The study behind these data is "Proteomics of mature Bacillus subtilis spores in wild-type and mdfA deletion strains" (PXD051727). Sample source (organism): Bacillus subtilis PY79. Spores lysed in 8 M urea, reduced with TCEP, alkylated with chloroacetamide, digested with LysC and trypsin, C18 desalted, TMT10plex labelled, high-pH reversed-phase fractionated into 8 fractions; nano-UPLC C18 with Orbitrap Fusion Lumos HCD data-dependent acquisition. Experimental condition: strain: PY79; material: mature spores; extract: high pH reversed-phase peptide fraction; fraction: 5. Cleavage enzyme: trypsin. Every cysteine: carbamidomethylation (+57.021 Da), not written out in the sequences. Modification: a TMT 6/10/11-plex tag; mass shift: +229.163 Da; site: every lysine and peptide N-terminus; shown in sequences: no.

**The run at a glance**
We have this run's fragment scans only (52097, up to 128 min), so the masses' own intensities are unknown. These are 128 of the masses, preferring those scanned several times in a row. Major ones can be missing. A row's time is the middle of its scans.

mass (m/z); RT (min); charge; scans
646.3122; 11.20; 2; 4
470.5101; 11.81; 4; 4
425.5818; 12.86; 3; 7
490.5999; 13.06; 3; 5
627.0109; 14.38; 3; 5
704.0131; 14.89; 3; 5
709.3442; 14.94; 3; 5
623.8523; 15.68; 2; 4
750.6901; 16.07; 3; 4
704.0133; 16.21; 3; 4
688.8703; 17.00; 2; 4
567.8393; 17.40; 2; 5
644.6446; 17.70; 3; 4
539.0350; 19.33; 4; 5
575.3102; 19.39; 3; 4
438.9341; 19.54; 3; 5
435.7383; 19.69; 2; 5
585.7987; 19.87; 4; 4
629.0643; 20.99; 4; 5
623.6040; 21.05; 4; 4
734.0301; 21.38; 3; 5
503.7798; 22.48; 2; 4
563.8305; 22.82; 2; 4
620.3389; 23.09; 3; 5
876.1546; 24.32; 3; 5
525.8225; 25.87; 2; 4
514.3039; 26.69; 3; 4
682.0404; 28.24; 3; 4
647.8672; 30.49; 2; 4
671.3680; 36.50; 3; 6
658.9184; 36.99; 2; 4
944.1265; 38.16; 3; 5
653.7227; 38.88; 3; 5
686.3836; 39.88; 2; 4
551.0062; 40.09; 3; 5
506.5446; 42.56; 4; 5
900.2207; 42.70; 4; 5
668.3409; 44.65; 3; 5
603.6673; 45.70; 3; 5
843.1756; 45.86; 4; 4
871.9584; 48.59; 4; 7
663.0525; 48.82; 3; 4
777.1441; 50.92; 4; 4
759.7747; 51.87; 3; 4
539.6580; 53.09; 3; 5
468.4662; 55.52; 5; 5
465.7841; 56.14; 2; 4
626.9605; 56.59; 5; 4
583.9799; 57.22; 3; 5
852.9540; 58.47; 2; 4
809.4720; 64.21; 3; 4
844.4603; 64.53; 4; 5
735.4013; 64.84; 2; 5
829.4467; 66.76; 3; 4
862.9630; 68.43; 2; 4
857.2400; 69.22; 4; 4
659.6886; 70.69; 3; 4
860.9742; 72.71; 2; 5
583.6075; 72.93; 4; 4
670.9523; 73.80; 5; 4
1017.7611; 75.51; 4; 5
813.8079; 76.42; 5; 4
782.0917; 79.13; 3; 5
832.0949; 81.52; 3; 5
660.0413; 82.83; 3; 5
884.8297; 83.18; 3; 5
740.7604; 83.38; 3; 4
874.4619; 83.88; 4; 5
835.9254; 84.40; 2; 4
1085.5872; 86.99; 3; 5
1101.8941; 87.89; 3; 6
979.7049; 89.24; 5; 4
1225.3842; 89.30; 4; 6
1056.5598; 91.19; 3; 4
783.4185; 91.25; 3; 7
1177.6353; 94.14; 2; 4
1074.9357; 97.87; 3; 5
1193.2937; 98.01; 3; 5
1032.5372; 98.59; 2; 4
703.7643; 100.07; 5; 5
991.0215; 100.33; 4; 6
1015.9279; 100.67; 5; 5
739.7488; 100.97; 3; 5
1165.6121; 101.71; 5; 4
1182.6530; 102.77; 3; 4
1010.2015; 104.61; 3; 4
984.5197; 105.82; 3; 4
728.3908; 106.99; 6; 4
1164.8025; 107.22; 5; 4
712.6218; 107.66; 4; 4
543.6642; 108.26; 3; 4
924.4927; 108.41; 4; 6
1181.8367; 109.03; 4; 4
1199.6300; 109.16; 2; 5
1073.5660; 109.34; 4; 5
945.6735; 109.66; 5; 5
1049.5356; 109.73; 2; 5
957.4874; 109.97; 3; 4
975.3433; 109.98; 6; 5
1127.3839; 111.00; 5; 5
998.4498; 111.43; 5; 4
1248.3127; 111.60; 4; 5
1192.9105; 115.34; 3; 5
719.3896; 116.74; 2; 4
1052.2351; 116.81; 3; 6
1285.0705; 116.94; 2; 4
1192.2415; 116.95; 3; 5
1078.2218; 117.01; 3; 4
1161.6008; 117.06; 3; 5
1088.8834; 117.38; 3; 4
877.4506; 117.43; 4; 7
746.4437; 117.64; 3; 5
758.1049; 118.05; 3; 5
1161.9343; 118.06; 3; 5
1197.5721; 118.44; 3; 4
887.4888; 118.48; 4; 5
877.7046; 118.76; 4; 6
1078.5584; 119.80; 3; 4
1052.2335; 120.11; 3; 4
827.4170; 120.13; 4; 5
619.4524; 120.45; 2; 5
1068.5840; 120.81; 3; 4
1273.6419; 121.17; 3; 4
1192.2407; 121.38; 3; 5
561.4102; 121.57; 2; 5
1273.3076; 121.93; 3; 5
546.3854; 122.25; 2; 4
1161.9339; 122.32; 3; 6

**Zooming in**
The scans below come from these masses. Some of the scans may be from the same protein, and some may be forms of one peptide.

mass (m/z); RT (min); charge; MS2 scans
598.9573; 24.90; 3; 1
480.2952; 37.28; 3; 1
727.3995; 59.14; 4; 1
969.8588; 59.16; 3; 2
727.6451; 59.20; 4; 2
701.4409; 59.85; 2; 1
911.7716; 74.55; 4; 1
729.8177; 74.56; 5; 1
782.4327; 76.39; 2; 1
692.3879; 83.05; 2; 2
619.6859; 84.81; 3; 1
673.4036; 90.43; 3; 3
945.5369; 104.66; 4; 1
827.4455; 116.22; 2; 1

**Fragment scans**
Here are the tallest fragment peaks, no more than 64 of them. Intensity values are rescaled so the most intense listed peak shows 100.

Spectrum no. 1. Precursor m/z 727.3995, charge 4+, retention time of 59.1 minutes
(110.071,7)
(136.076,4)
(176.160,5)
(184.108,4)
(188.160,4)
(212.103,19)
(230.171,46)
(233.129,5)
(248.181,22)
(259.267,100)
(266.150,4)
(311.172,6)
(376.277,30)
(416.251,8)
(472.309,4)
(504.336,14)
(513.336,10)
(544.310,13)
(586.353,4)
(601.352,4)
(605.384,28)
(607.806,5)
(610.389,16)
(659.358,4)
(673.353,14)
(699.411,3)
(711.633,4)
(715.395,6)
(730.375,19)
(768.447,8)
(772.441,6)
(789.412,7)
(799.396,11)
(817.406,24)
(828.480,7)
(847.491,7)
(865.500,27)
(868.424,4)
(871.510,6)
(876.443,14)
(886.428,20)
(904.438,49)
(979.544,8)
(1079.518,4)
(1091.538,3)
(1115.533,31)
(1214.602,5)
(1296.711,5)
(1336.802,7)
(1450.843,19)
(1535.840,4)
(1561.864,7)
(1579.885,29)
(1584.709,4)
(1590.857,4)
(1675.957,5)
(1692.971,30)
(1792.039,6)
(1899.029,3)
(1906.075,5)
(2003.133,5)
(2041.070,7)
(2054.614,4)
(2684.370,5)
Peak assignments:
376.28	y1 +K
504.34	y2 +Q
605.38	y3 +T
768.45	y4 +Y
865.50	y5 +P
979.54	y6 +N
1336.80	y7 +K
1450.84	y8 +N
1579.89	y9 +E
1692.97	y10 +L
1792.04	y11 +V
1906.08	y12 +N
2003.13	y13 +P
416.25	b1 +W
544.31	b2 +Q
673.35	b3 +E
730.38	b4 +G
817.41	b5 +S
904.44	b6 +S
1115.53	b8 +PN
1214.60	b9 +V
847.49	y5-H2O
1561.86	y9-H2O
1675.96	y10-NH3
799.40	b5-H2O
886.43	b6-H2O
789.41	a5
876.44	a6
184.11	int PN-CO
212.10	int PN
311.17	int PNV
472.31	int NK
586.35	int NKN
601.35	int ENK
715.40	int ENKN
136.08	imm. Y
230.17	whole tag
Call: WQEGSSPNVLENKNPYTQK [0.99]
Protein: Benzaldehyde dehydrogenase YfmT (yfmT, O06478)

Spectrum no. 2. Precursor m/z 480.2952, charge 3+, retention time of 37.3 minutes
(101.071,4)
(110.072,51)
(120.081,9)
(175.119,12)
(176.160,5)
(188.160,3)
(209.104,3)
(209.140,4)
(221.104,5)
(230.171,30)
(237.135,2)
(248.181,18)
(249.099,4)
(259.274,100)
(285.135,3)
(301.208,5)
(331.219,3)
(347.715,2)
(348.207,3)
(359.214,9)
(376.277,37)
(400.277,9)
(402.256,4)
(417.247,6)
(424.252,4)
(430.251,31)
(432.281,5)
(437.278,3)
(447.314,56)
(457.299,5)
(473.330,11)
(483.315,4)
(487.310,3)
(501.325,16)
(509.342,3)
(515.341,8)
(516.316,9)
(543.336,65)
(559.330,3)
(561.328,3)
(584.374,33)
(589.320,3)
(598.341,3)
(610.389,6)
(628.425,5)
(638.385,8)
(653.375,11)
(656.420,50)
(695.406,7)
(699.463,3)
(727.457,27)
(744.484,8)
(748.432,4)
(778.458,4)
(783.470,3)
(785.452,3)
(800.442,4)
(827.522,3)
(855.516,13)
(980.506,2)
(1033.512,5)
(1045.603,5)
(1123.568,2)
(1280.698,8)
Peak assignments:
376.28	y1 +K
447.31	y2 +A
584.37	y3 +H
783.47	y5 +AQ
359.21	b1 +E
430.25	b2 +A
543.34	b3 +L
656.42	b4 +L
727.46	b5 +A
855.52	b6 +Q
695.41	y4-NH3
348.21	y4-NH3^2
1045.60	b8-H2O
331.22	a1
402.26	a2
515.34	a3
628.43	a4
699.46	a5
827.52	a6
209.10	int HA
101.07	imm. Q
110.07	imm. H
230.17	whole tag
Call: EALLAQHAK [0.90]
Protein: Putative nucleotidase YqfW (yqfW, P54480)

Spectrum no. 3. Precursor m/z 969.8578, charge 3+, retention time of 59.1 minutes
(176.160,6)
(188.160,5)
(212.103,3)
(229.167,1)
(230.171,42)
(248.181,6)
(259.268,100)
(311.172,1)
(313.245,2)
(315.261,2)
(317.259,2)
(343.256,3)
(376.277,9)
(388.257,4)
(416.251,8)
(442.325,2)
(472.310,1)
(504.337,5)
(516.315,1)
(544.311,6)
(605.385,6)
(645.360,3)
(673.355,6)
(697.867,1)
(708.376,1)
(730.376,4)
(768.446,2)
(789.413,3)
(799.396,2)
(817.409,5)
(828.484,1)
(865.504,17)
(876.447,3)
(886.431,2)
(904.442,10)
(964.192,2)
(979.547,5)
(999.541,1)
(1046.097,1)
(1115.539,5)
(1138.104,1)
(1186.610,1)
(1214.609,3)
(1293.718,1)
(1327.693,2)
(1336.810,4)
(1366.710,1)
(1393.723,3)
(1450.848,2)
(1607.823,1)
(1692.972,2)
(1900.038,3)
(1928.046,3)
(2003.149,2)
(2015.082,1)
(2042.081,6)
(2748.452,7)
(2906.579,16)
Peak assignments:
376.28	y1 +K
504.34	y2 +Q
605.39	y3 +T
768.45	y4 +Y
865.50	y5 +P
979.55	y6 +N
1336.81	y7 +K
1450.85	y8 +N
1692.97	y10 +LE
2003.15	y13 +PNV
416.25	b1 +W
544.31	b2 +Q
673.36	b3 +E
730.38	b4 +G
817.41	b5 +S
904.44	b6 +S
1115.54	b8 +PN
1214.61	b9 +V
1327.69	b10 +L
1928.05	b13 +ENK
2042.08	b14 +N
799.40	b5-H2O
886.43	b6-H2O
388.26	a1
516.32	a2
645.36	a3
789.41	a5
876.45	a6
1186.61	a9
1900.04	a13
2906.58	precursor
311.17	int PNV
230.17	whole tag
Call: WQEGSSPNVLENKNPYTQK picked at isotope +1 [0.99]
Protein: Benzaldehyde dehydrogenase YfmT (yfmT, O06478)

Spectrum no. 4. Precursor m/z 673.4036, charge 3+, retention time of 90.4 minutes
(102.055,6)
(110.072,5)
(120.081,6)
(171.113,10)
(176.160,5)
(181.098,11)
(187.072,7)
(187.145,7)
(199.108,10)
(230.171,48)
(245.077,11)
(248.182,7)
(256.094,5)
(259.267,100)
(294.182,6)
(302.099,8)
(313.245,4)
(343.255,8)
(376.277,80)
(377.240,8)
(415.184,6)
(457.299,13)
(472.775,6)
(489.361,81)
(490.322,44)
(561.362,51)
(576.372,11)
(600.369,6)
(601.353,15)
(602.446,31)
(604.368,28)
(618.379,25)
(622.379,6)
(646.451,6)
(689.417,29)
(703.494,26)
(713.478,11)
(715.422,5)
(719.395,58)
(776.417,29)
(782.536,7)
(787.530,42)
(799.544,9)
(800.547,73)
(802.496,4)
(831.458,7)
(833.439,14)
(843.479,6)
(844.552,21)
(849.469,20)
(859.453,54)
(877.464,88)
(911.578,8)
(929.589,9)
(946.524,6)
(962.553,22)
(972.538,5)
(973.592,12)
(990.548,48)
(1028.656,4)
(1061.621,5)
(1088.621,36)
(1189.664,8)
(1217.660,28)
Peak assignments:
376.28	y1 +K
489.36	y2 +L
602.45	y3 +I
703.49	y4 +T
800.55	y5 +P
929.59	y6 +E
1028.66	y7 +V
343.26	b1 +L
457.30	b3 +GG
604.37	b4 +F
719.40	b5 +N(deam)
776.42	b6 +G
877.46	b7 +T
990.55	b8 +I
782.54	y5-H2O
911.58	y6-H2O
859.45	b7-H2O
972.54	b8-H2O
576.37	a4
849.47	a7
962.55	a8
171.11	int PT-CO
181.10	int PT-H2O
199.11	int PT
102.06	imm. E
120.08	imm. F
230.17	whole tag
Call: LGGFN(deam)GTIVEPTILK [0.99]
Protein: Benzaldehyde dehydrogenase YfmT (yfmT, O06478)

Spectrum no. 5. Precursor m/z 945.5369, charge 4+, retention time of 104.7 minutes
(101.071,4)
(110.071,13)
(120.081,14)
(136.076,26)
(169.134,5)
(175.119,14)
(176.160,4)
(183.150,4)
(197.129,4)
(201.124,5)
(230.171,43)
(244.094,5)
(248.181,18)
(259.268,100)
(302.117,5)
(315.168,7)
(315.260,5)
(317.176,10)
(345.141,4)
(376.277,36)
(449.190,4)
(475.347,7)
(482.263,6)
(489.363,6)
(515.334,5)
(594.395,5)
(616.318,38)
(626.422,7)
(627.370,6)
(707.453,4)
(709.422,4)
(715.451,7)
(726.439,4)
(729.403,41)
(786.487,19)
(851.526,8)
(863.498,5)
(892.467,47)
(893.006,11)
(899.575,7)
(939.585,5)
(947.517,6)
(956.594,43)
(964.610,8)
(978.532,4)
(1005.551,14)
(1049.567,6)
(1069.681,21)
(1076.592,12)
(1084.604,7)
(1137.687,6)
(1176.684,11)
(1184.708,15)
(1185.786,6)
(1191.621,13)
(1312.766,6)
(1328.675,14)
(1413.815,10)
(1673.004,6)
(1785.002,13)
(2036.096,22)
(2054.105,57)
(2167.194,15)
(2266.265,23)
Peak assignments:
175.12	y1 +R
515.33	y4 +LLN
715.45	y6 +SL
786.49	y7 +A
899.58	y8 +L
956.59	y9 +G
1069.68	y10 +I
1184.71	y11 +D
1312.77	y12 +Q
1413.82	y13 +T
616.32	b4
729.40	b5 +L
892.47	b6 +Y
1005.55	b7 +I
1076.59	b8 +A
1191.62	b9 +N(deam)
1328.68	b10 +H
1785.00	b12 +VK
893.01	b12^2
2054.11	b15 +PGD
2167.19	b16 +I
2266.27	b17 +V
2036.10	b15-H2O
201.12	int VT
244.09	int QD
345.14	int TQD
482.26	int PGDIV
594.40	int HVK
627.37	int KPGD
709.42	int N(deam)HVK
101.07	imm. Q
110.07	imm. H
136.08	imm. Y
230.17	whole tag
Call: EAADLYIAN(deam)HVKPGDIVVTQDIGLASLLLNR picked at isotope +1 [0.90]
Protein: UPF0178 protein YqxD (yqxD, P17868)

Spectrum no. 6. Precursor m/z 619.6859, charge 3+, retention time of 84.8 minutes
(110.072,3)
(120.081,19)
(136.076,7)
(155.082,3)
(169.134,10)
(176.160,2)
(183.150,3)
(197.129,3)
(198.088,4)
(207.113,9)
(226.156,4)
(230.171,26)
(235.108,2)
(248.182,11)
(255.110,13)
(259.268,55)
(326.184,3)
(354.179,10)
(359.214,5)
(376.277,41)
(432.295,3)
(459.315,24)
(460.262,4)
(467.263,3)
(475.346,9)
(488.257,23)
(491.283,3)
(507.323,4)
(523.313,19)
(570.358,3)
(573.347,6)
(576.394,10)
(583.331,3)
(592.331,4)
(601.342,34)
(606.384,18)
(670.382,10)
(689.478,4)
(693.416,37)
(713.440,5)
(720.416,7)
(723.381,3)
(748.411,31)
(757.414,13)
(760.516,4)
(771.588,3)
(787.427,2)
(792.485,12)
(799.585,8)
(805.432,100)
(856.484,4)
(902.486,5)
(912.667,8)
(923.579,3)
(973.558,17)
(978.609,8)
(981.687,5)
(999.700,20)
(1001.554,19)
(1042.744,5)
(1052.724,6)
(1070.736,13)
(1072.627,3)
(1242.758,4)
Peak assignments:
376.28	y1 +K
523.31	y2 +M(ox)
670.38	y3 +F
757.41	y4 +S
856.48	y5 +V
359.21	b1 +E
488.26	b2 +E
601.34	b3 +L
748.41	b4 +F
805.43	b5 +G
902.49	b6 +P
1001.55	b7 +V
459.32	y2-CH4SO
606.38	y3-CH4SO
693.42	y4-CH4SO
792.49	y5-CH4SO
583.33	b3-H2O
787.43	b5-H2O
460.26	a2
573.35	a3
720.42	a4
973.56	a7
155.08	int GP
169.13	int PV-CO
197.13	int PV
207.11	int SF-CO
235.11	int SF
120.08	imm. F
230.17	whole tag
Call: EELFGPVVSFM(ox)K [0.90]
Protein: Benzaldehyde dehydrogenase YfmT (yfmT, O06478)

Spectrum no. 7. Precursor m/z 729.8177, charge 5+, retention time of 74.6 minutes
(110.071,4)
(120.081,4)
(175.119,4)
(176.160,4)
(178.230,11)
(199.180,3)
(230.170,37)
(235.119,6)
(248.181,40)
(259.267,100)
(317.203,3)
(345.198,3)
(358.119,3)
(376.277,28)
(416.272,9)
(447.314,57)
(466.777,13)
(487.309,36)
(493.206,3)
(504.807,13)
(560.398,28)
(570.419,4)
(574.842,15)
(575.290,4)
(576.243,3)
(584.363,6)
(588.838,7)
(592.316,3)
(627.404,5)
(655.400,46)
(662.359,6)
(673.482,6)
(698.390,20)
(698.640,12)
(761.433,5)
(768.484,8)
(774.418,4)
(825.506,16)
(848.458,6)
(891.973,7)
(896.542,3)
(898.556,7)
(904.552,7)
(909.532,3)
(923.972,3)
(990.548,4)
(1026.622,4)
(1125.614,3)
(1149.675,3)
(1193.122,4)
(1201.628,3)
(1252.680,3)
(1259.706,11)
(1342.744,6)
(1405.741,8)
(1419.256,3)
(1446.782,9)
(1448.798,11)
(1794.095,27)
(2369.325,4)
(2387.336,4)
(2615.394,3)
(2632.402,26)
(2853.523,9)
Peak assignments:
376.28	y1 +K
447.31	y2 +A
560.40	y3 +I
673.48	y4 +L
317.20	b1 +S
416.27	b2 +V
487.31	b3 +A
584.36	b4 +P
655.40	b5 +A
768.48	b6 +L
825.51	b7 +G
896.54	b8 +A
1125.61	b11 +GN(deam)G
1794.10	b15
2387.34	b20
2369.33	b20-H2O
2853.52	b25-H2O
627.40	a5
235.12	int PH
493.21	int PHEE
570.42	int VLK
110.07	imm. H
230.17	whole tag
Call: SVAPALGAGN(deam)GVVLKPHEETPICGGTLIAK [0.95]
Protein: Benzaldehyde dehydrogenase YfmT (yfmT, O06478)

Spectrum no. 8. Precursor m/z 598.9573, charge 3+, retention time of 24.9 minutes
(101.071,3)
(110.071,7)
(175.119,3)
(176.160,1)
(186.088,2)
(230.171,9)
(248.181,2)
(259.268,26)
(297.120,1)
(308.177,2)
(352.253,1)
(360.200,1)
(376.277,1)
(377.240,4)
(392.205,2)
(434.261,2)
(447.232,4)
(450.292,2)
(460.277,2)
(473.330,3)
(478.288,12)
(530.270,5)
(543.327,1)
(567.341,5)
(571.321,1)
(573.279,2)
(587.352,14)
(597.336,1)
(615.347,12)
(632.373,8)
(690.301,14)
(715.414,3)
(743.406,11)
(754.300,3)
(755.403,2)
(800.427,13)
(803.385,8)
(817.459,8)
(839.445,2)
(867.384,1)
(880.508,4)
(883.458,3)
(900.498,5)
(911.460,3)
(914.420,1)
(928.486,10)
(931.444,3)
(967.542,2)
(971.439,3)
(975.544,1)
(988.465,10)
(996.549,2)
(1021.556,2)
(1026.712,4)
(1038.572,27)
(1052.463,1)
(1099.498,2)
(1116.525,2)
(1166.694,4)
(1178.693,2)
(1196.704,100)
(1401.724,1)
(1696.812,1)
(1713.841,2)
Peak assignments:
175.12	y1 +R
360.20	y3 +AN
447.23	y4 +S
754.30	y6 +CM(ox)
867.38	y7 +I
1052.46	y9 +GQ
377.24	b1 +F
478.29	b2 +T
615.35	b3 +H
308.18	b3^2
743.41	b4 +Q
800.43	b5 +G
928.49	b6 +Q
530.27	y5-CH4SO
690.30	y6-CH4SO
803.39	y7-CH4SO
931.44	y8-CH4SO
988.47	y9-CH4SO
1116.53	y10-CH4SO
460.28	b2-H2O
597.34	b3-H2O
392.21	b5-NH3^2
911.46	b6-NH3
450.29	a2
587.35	a3
715.41	a4
900.50	a6
101.07	imm. Q
110.07	imm. H
230.17	whole tag
Call: FTHQGQICM(ox)SANR [0.99]
Protein: Benzaldehyde dehydrogenase YfmT (yfmT, O06478)

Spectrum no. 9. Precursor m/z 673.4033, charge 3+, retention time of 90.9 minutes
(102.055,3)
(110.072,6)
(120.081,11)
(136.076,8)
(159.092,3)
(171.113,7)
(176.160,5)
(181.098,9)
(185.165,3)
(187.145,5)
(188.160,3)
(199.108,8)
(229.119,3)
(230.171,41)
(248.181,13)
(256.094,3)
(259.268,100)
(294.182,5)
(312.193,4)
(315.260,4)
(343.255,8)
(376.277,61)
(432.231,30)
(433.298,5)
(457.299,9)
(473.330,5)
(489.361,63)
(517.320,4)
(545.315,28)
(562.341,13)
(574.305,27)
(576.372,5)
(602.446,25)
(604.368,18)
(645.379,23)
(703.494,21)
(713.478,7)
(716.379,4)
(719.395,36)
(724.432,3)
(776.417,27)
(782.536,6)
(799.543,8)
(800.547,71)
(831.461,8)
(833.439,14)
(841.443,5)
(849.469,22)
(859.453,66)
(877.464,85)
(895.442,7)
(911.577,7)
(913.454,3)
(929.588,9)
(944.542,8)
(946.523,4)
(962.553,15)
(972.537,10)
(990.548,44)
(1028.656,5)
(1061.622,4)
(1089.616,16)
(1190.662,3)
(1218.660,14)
Same precursor as scan 4. Shared peaks include that scan's b8, y1, y2, y3, y4, y5, y6 and y7.
Peak assignments:
376.28	y1 +K
489.36	y2 +L
602.45	y3 +I
703.49	y4 +T
800.55	y5 +P
929.59	y6 +E
1028.66	y7 +V
343.26	b1 +L
457.30	b3 +GG
604.37	b4 +F
719.40	b5 +N(deam)
776.42	b6 +G
877.46	b7 +T
990.55	b8 +I
1089.62	b9 +V
1218.66	b10 +E
782.54	y5-H2O
911.58	y6-H2O
859.45	b7-H2O
972.54	b8-H2O
315.26	a1
576.37	a4
849.47	a7
962.55	a8
1061.62	a9
1190.66	a10
171.11	int PT-CO
181.10	int PT-H2O
199.11	int PT
229.12	int VE
294.18	int PTI-H2O
312.19	int PTI
102.06	imm. E
120.08	imm. F
230.17	whole tag
Call: LGGFN(deam)GTIVEPTILK [0.99]
Protein: Benzaldehyde dehydrogenase YfmT (yfmT, O06478)

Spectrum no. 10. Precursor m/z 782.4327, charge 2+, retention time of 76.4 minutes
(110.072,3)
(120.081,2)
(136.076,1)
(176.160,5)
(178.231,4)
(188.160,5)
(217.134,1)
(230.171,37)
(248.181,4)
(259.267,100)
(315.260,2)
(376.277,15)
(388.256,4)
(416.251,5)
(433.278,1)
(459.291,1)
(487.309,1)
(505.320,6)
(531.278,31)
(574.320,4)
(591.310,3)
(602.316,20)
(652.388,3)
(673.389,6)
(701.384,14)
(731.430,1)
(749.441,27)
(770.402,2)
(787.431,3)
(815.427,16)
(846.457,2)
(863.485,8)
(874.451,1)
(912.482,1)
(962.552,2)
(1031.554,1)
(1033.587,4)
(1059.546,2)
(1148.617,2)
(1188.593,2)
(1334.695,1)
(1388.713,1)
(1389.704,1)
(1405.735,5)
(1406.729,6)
Peak assignments:
376.28	y1 +K
505.32	y2 +E
652.39	y3 +F
749.44	y4 +P
863.49	y5 +N
962.55	y6 +V
1033.59	y7 +A
1148.62	y8 +D
416.25	b1 +W
531.28	b2 +D
602.32	b3 +A
701.38	b4 +V
815.43	b5 +N
912.48	b6 +P
1059.55	b7 +F
1188.59	b8 +E
487.31	y2-H2O
731.43	y4-H2O
846.46	y5-NH3
388.26	a1
574.32	a3
673.39	a4
787.43	a5
1031.55	a7
120.08	imm. F
230.17	whole tag
Call: WDAVNPFEK [0.99]
Protein: Benzaldehyde dehydrogenase YfmT (yfmT, O06478)

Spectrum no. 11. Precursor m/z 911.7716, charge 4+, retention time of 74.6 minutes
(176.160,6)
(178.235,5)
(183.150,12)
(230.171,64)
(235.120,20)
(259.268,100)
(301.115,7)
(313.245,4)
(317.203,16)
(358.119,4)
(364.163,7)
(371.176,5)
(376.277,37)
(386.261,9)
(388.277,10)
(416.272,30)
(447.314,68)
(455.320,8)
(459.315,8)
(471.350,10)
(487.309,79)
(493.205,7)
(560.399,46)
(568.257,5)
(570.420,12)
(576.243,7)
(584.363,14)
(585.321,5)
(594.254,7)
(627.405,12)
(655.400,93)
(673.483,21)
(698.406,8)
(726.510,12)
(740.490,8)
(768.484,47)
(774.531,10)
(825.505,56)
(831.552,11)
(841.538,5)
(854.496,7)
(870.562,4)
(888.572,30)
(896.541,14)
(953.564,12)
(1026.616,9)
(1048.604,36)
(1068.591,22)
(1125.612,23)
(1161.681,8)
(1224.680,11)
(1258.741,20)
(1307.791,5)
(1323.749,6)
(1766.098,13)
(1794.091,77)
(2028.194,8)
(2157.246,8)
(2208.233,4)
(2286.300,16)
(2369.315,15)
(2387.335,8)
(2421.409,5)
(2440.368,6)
Relative to scan 7, this peptide measures about 0.99 Da lighter. Shared peaks include scan 7's b5, b6, b7, b8, y1, y2, y3 and y4.
Peak assignments:
376.28	y1 +K
447.31	y2 +A
560.40	y3 +I
673.48	y4 +L
774.53	y5 +T
831.55	y6 +G
888.57	y7 +G
1048.60	y8 +C
1161.68	y9 +I
1258.74	y10 +P
2421.41	y18
317.20	b1 +S
416.27	b2 +V
487.31	b3 +A
584.36	b4 +P
655.40	b5 +A
768.48	b6 +L
825.51	b7 +G
896.54	b8 +A
953.56	b9 +G
870.56	y7-H2O
2369.32	b20-NH3
388.28	a2
459.32	a3
627.41	a5
740.49	a6
235.12	int PH
364.16	int PHE
371.18	int PIC
455.32	int KP
471.35	int LK
493.21	int PHEE
570.42	int VLK
594.25	int PHEET
230.17	whole tag
Call: SVAPALGAGNGVVLKPHEETPICGGTLIAK [0.99]
Protein: Benzaldehyde dehydrogenase YfmT (yfmT, O06478)

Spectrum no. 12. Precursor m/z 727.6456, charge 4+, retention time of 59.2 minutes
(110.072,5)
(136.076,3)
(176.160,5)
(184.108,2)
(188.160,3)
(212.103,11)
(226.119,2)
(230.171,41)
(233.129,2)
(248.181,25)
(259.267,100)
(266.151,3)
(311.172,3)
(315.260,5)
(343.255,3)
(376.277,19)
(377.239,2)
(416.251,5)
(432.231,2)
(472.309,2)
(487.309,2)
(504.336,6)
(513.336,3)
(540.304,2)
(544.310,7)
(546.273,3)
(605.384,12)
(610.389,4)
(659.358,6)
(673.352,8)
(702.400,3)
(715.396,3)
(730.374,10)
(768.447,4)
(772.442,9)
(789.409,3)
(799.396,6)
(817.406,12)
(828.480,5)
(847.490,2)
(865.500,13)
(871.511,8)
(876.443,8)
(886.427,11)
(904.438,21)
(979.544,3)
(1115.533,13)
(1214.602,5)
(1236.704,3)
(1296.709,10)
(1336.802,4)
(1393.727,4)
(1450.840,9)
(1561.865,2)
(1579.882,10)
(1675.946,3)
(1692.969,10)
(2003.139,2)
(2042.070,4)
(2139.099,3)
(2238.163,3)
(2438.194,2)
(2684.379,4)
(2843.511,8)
Peak assignments:
376.28	y1 +K
504.34	y2 +Q
605.38	y3 +T
768.45	y4 +Y
865.50	y5 +P
979.54	y6 +N
1336.80	y7 +K
1450.84	y8 +N
1579.88	y9 +E
1692.97	y10 +L
2003.14	y13 +PNV
416.25	b1 +W
544.31	b2 +Q
673.35	b3 +E
730.37	b4 +G
817.41	b5 +S
904.44	b6 +S
1115.53	b8 +PN
1214.60	b9 +V
2042.07	b14
487.31	y2-NH3
847.49	y5-H2O
1561.87	y9-H2O
1675.95	y10-NH3
799.40	b5-H2O
886.43	b6-H2O
789.41	a5
876.44	a6
184.11	int PN-CO
212.10	int PN
311.17	int PNV
472.31	int NK
715.40	int ENKN
136.08	imm. Y
230.17	whole tag
Call: WQEGSSPNVLENKNPYTQK picked at isotope +1 [0.99]
Protein: Benzaldehyde dehydrogenase YfmT (yfmT, O06478)

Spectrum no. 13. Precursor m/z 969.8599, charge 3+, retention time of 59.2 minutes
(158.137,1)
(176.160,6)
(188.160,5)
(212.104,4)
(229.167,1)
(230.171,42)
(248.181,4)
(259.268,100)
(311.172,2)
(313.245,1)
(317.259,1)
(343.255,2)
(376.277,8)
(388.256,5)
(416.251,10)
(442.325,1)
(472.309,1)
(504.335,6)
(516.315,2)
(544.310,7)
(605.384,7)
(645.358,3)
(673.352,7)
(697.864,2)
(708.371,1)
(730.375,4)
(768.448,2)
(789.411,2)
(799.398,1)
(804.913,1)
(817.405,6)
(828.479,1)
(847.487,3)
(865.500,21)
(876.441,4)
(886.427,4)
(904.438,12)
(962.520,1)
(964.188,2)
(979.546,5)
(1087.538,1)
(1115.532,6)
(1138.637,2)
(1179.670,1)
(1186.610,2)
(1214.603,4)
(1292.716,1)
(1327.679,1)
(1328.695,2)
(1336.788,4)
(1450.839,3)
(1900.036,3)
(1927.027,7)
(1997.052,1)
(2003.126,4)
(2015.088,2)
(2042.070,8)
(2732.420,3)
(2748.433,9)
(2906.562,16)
Peak assignments:
376.28	y1 +K
504.34	y2 +Q
605.38	y3 +T
768.45	y4 +Y
865.50	y5 +P
979.55	y6 +N
1450.84	y8 +NK
2003.13	y13
416.25	b1 +W
544.31	b2 +Q
673.35	b3 +E
730.38	b4 +G
817.41	b5 +S
904.44	b6 +S
1115.53	b8 +PN
1214.60	b9 +V
1327.68	b10 +L
2042.07	b14
847.49	y5-H2O
962.52	y6-NH3
799.40	b5-H2O
886.43	b6-H2O
388.26	a1
516.32	a2
645.36	a3
789.41	a5
876.44	a6
1087.54	a8
1186.61	a9
2906.56	precursor
311.17	int PNV
230.17	whole tag
Call: WQEGSSPNVLENKNPYTQK picked at isotope +1 [0.90]
Protein: Benzaldehyde dehydrogenase YfmT (yfmT, O06478)

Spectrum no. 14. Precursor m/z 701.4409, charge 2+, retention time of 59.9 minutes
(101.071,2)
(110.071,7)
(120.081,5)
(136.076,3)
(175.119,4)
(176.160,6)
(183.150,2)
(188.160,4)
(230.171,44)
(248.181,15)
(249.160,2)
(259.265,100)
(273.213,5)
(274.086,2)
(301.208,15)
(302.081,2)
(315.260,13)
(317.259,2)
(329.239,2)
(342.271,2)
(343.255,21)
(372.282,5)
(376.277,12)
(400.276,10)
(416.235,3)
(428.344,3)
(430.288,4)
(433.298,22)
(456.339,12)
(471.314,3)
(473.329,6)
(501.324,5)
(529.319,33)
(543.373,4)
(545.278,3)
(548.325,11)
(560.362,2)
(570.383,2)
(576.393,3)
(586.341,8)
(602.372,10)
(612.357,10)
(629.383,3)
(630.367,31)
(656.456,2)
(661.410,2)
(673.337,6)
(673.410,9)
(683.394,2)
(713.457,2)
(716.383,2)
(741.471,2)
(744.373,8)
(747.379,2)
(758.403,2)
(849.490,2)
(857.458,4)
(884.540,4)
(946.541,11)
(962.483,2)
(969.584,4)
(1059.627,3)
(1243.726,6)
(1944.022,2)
Peak assignments:
376.28	y1 +K
433.30	y2 +G
548.33	y3 +D
661.41	y4 +I
849.49	y6 +ST
946.54	y7 +P
1059.63	y8 +L
343.26	b1 +I
456.34	b2 +L
741.47	b5 +PST
969.58	b7 +ID
315.26	a1
428.34	a2
230.17	whole tag
Call: ILPSTIDGK [0.99]
Protein: Benzaldehyde dehydrogenase YfmT (yfmT, O06478)

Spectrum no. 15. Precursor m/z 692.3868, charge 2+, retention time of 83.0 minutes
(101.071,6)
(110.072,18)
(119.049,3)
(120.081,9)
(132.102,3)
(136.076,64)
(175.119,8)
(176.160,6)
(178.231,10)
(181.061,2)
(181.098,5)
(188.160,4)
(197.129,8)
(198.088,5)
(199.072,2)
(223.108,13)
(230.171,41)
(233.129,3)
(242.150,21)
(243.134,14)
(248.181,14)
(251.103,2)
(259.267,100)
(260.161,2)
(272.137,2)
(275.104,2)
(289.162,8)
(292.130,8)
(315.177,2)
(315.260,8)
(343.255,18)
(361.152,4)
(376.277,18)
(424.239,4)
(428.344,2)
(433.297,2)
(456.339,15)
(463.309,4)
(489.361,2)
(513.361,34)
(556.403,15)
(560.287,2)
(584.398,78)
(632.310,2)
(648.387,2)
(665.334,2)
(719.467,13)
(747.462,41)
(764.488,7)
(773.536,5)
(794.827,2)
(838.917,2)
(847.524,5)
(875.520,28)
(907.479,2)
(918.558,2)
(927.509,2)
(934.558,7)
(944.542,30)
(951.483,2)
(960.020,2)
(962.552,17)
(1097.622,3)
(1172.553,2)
Peak assignments: no ion series assigned
Call: no peptide assigned

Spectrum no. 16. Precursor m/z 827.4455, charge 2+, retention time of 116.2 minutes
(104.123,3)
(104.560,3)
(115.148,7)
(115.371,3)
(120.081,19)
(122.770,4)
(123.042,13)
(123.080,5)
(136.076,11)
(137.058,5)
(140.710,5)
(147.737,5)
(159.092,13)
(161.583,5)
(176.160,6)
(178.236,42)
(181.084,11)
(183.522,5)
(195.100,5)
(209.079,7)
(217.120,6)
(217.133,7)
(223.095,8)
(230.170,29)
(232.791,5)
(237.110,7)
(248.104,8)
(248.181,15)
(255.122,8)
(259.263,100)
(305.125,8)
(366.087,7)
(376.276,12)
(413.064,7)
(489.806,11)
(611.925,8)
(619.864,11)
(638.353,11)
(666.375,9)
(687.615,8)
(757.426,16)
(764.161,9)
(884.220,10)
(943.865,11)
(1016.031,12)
Peak assignments: no ion series assigned
Call: unassigned

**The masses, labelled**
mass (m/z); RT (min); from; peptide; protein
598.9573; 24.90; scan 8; FTHQGQICM(ox)SANR; yfmT
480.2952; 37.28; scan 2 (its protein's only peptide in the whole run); EALLAQHAK; yqfW (rests on one peptide)
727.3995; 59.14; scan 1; WQEGSSPNVLENKNPYTQK; yfmT
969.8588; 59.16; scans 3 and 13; WQEGSSPNVLENKNPYTQK picked at isotope +1; yfmT
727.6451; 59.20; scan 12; WQEGSSPNVLENKNPYTQK picked at isotope +1; yfmT
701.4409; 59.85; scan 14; ILPSTIDGK; yfmT
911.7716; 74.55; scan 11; SVAPALGAGNGVVLKPHEETPICGGTLIAK; yfmT
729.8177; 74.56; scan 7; SVAPALGAGN(deam)GVVLKPHEETPICGGTLIAK; yfmT
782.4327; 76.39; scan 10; WDAVNPFEK; yfmT
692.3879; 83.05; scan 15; no label; -
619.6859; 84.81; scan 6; EELFGPVVSFM(ox)K; yfmT
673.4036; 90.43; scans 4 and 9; LGGFN(deam)GTIVEPTILK; yfmT
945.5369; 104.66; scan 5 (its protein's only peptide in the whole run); EAADLYIAN(deam)HVKPGDIVVTQDIGLASLLLNR picked at isotope +1; yqxD (rests on one peptide)
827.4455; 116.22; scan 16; no label; -

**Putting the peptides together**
- Scans 1, 3, 4, 6, 7, 8, 9, 10, 11, 12, 13 and 14: 7 peptides of Benzaldehyde dehydrogenase YfmT (yfmT, O06478). These scans cover residues 16-34, 61-69, 127-135, 163-192, 280-292, 355-369 and 380-391 of its 485 residues.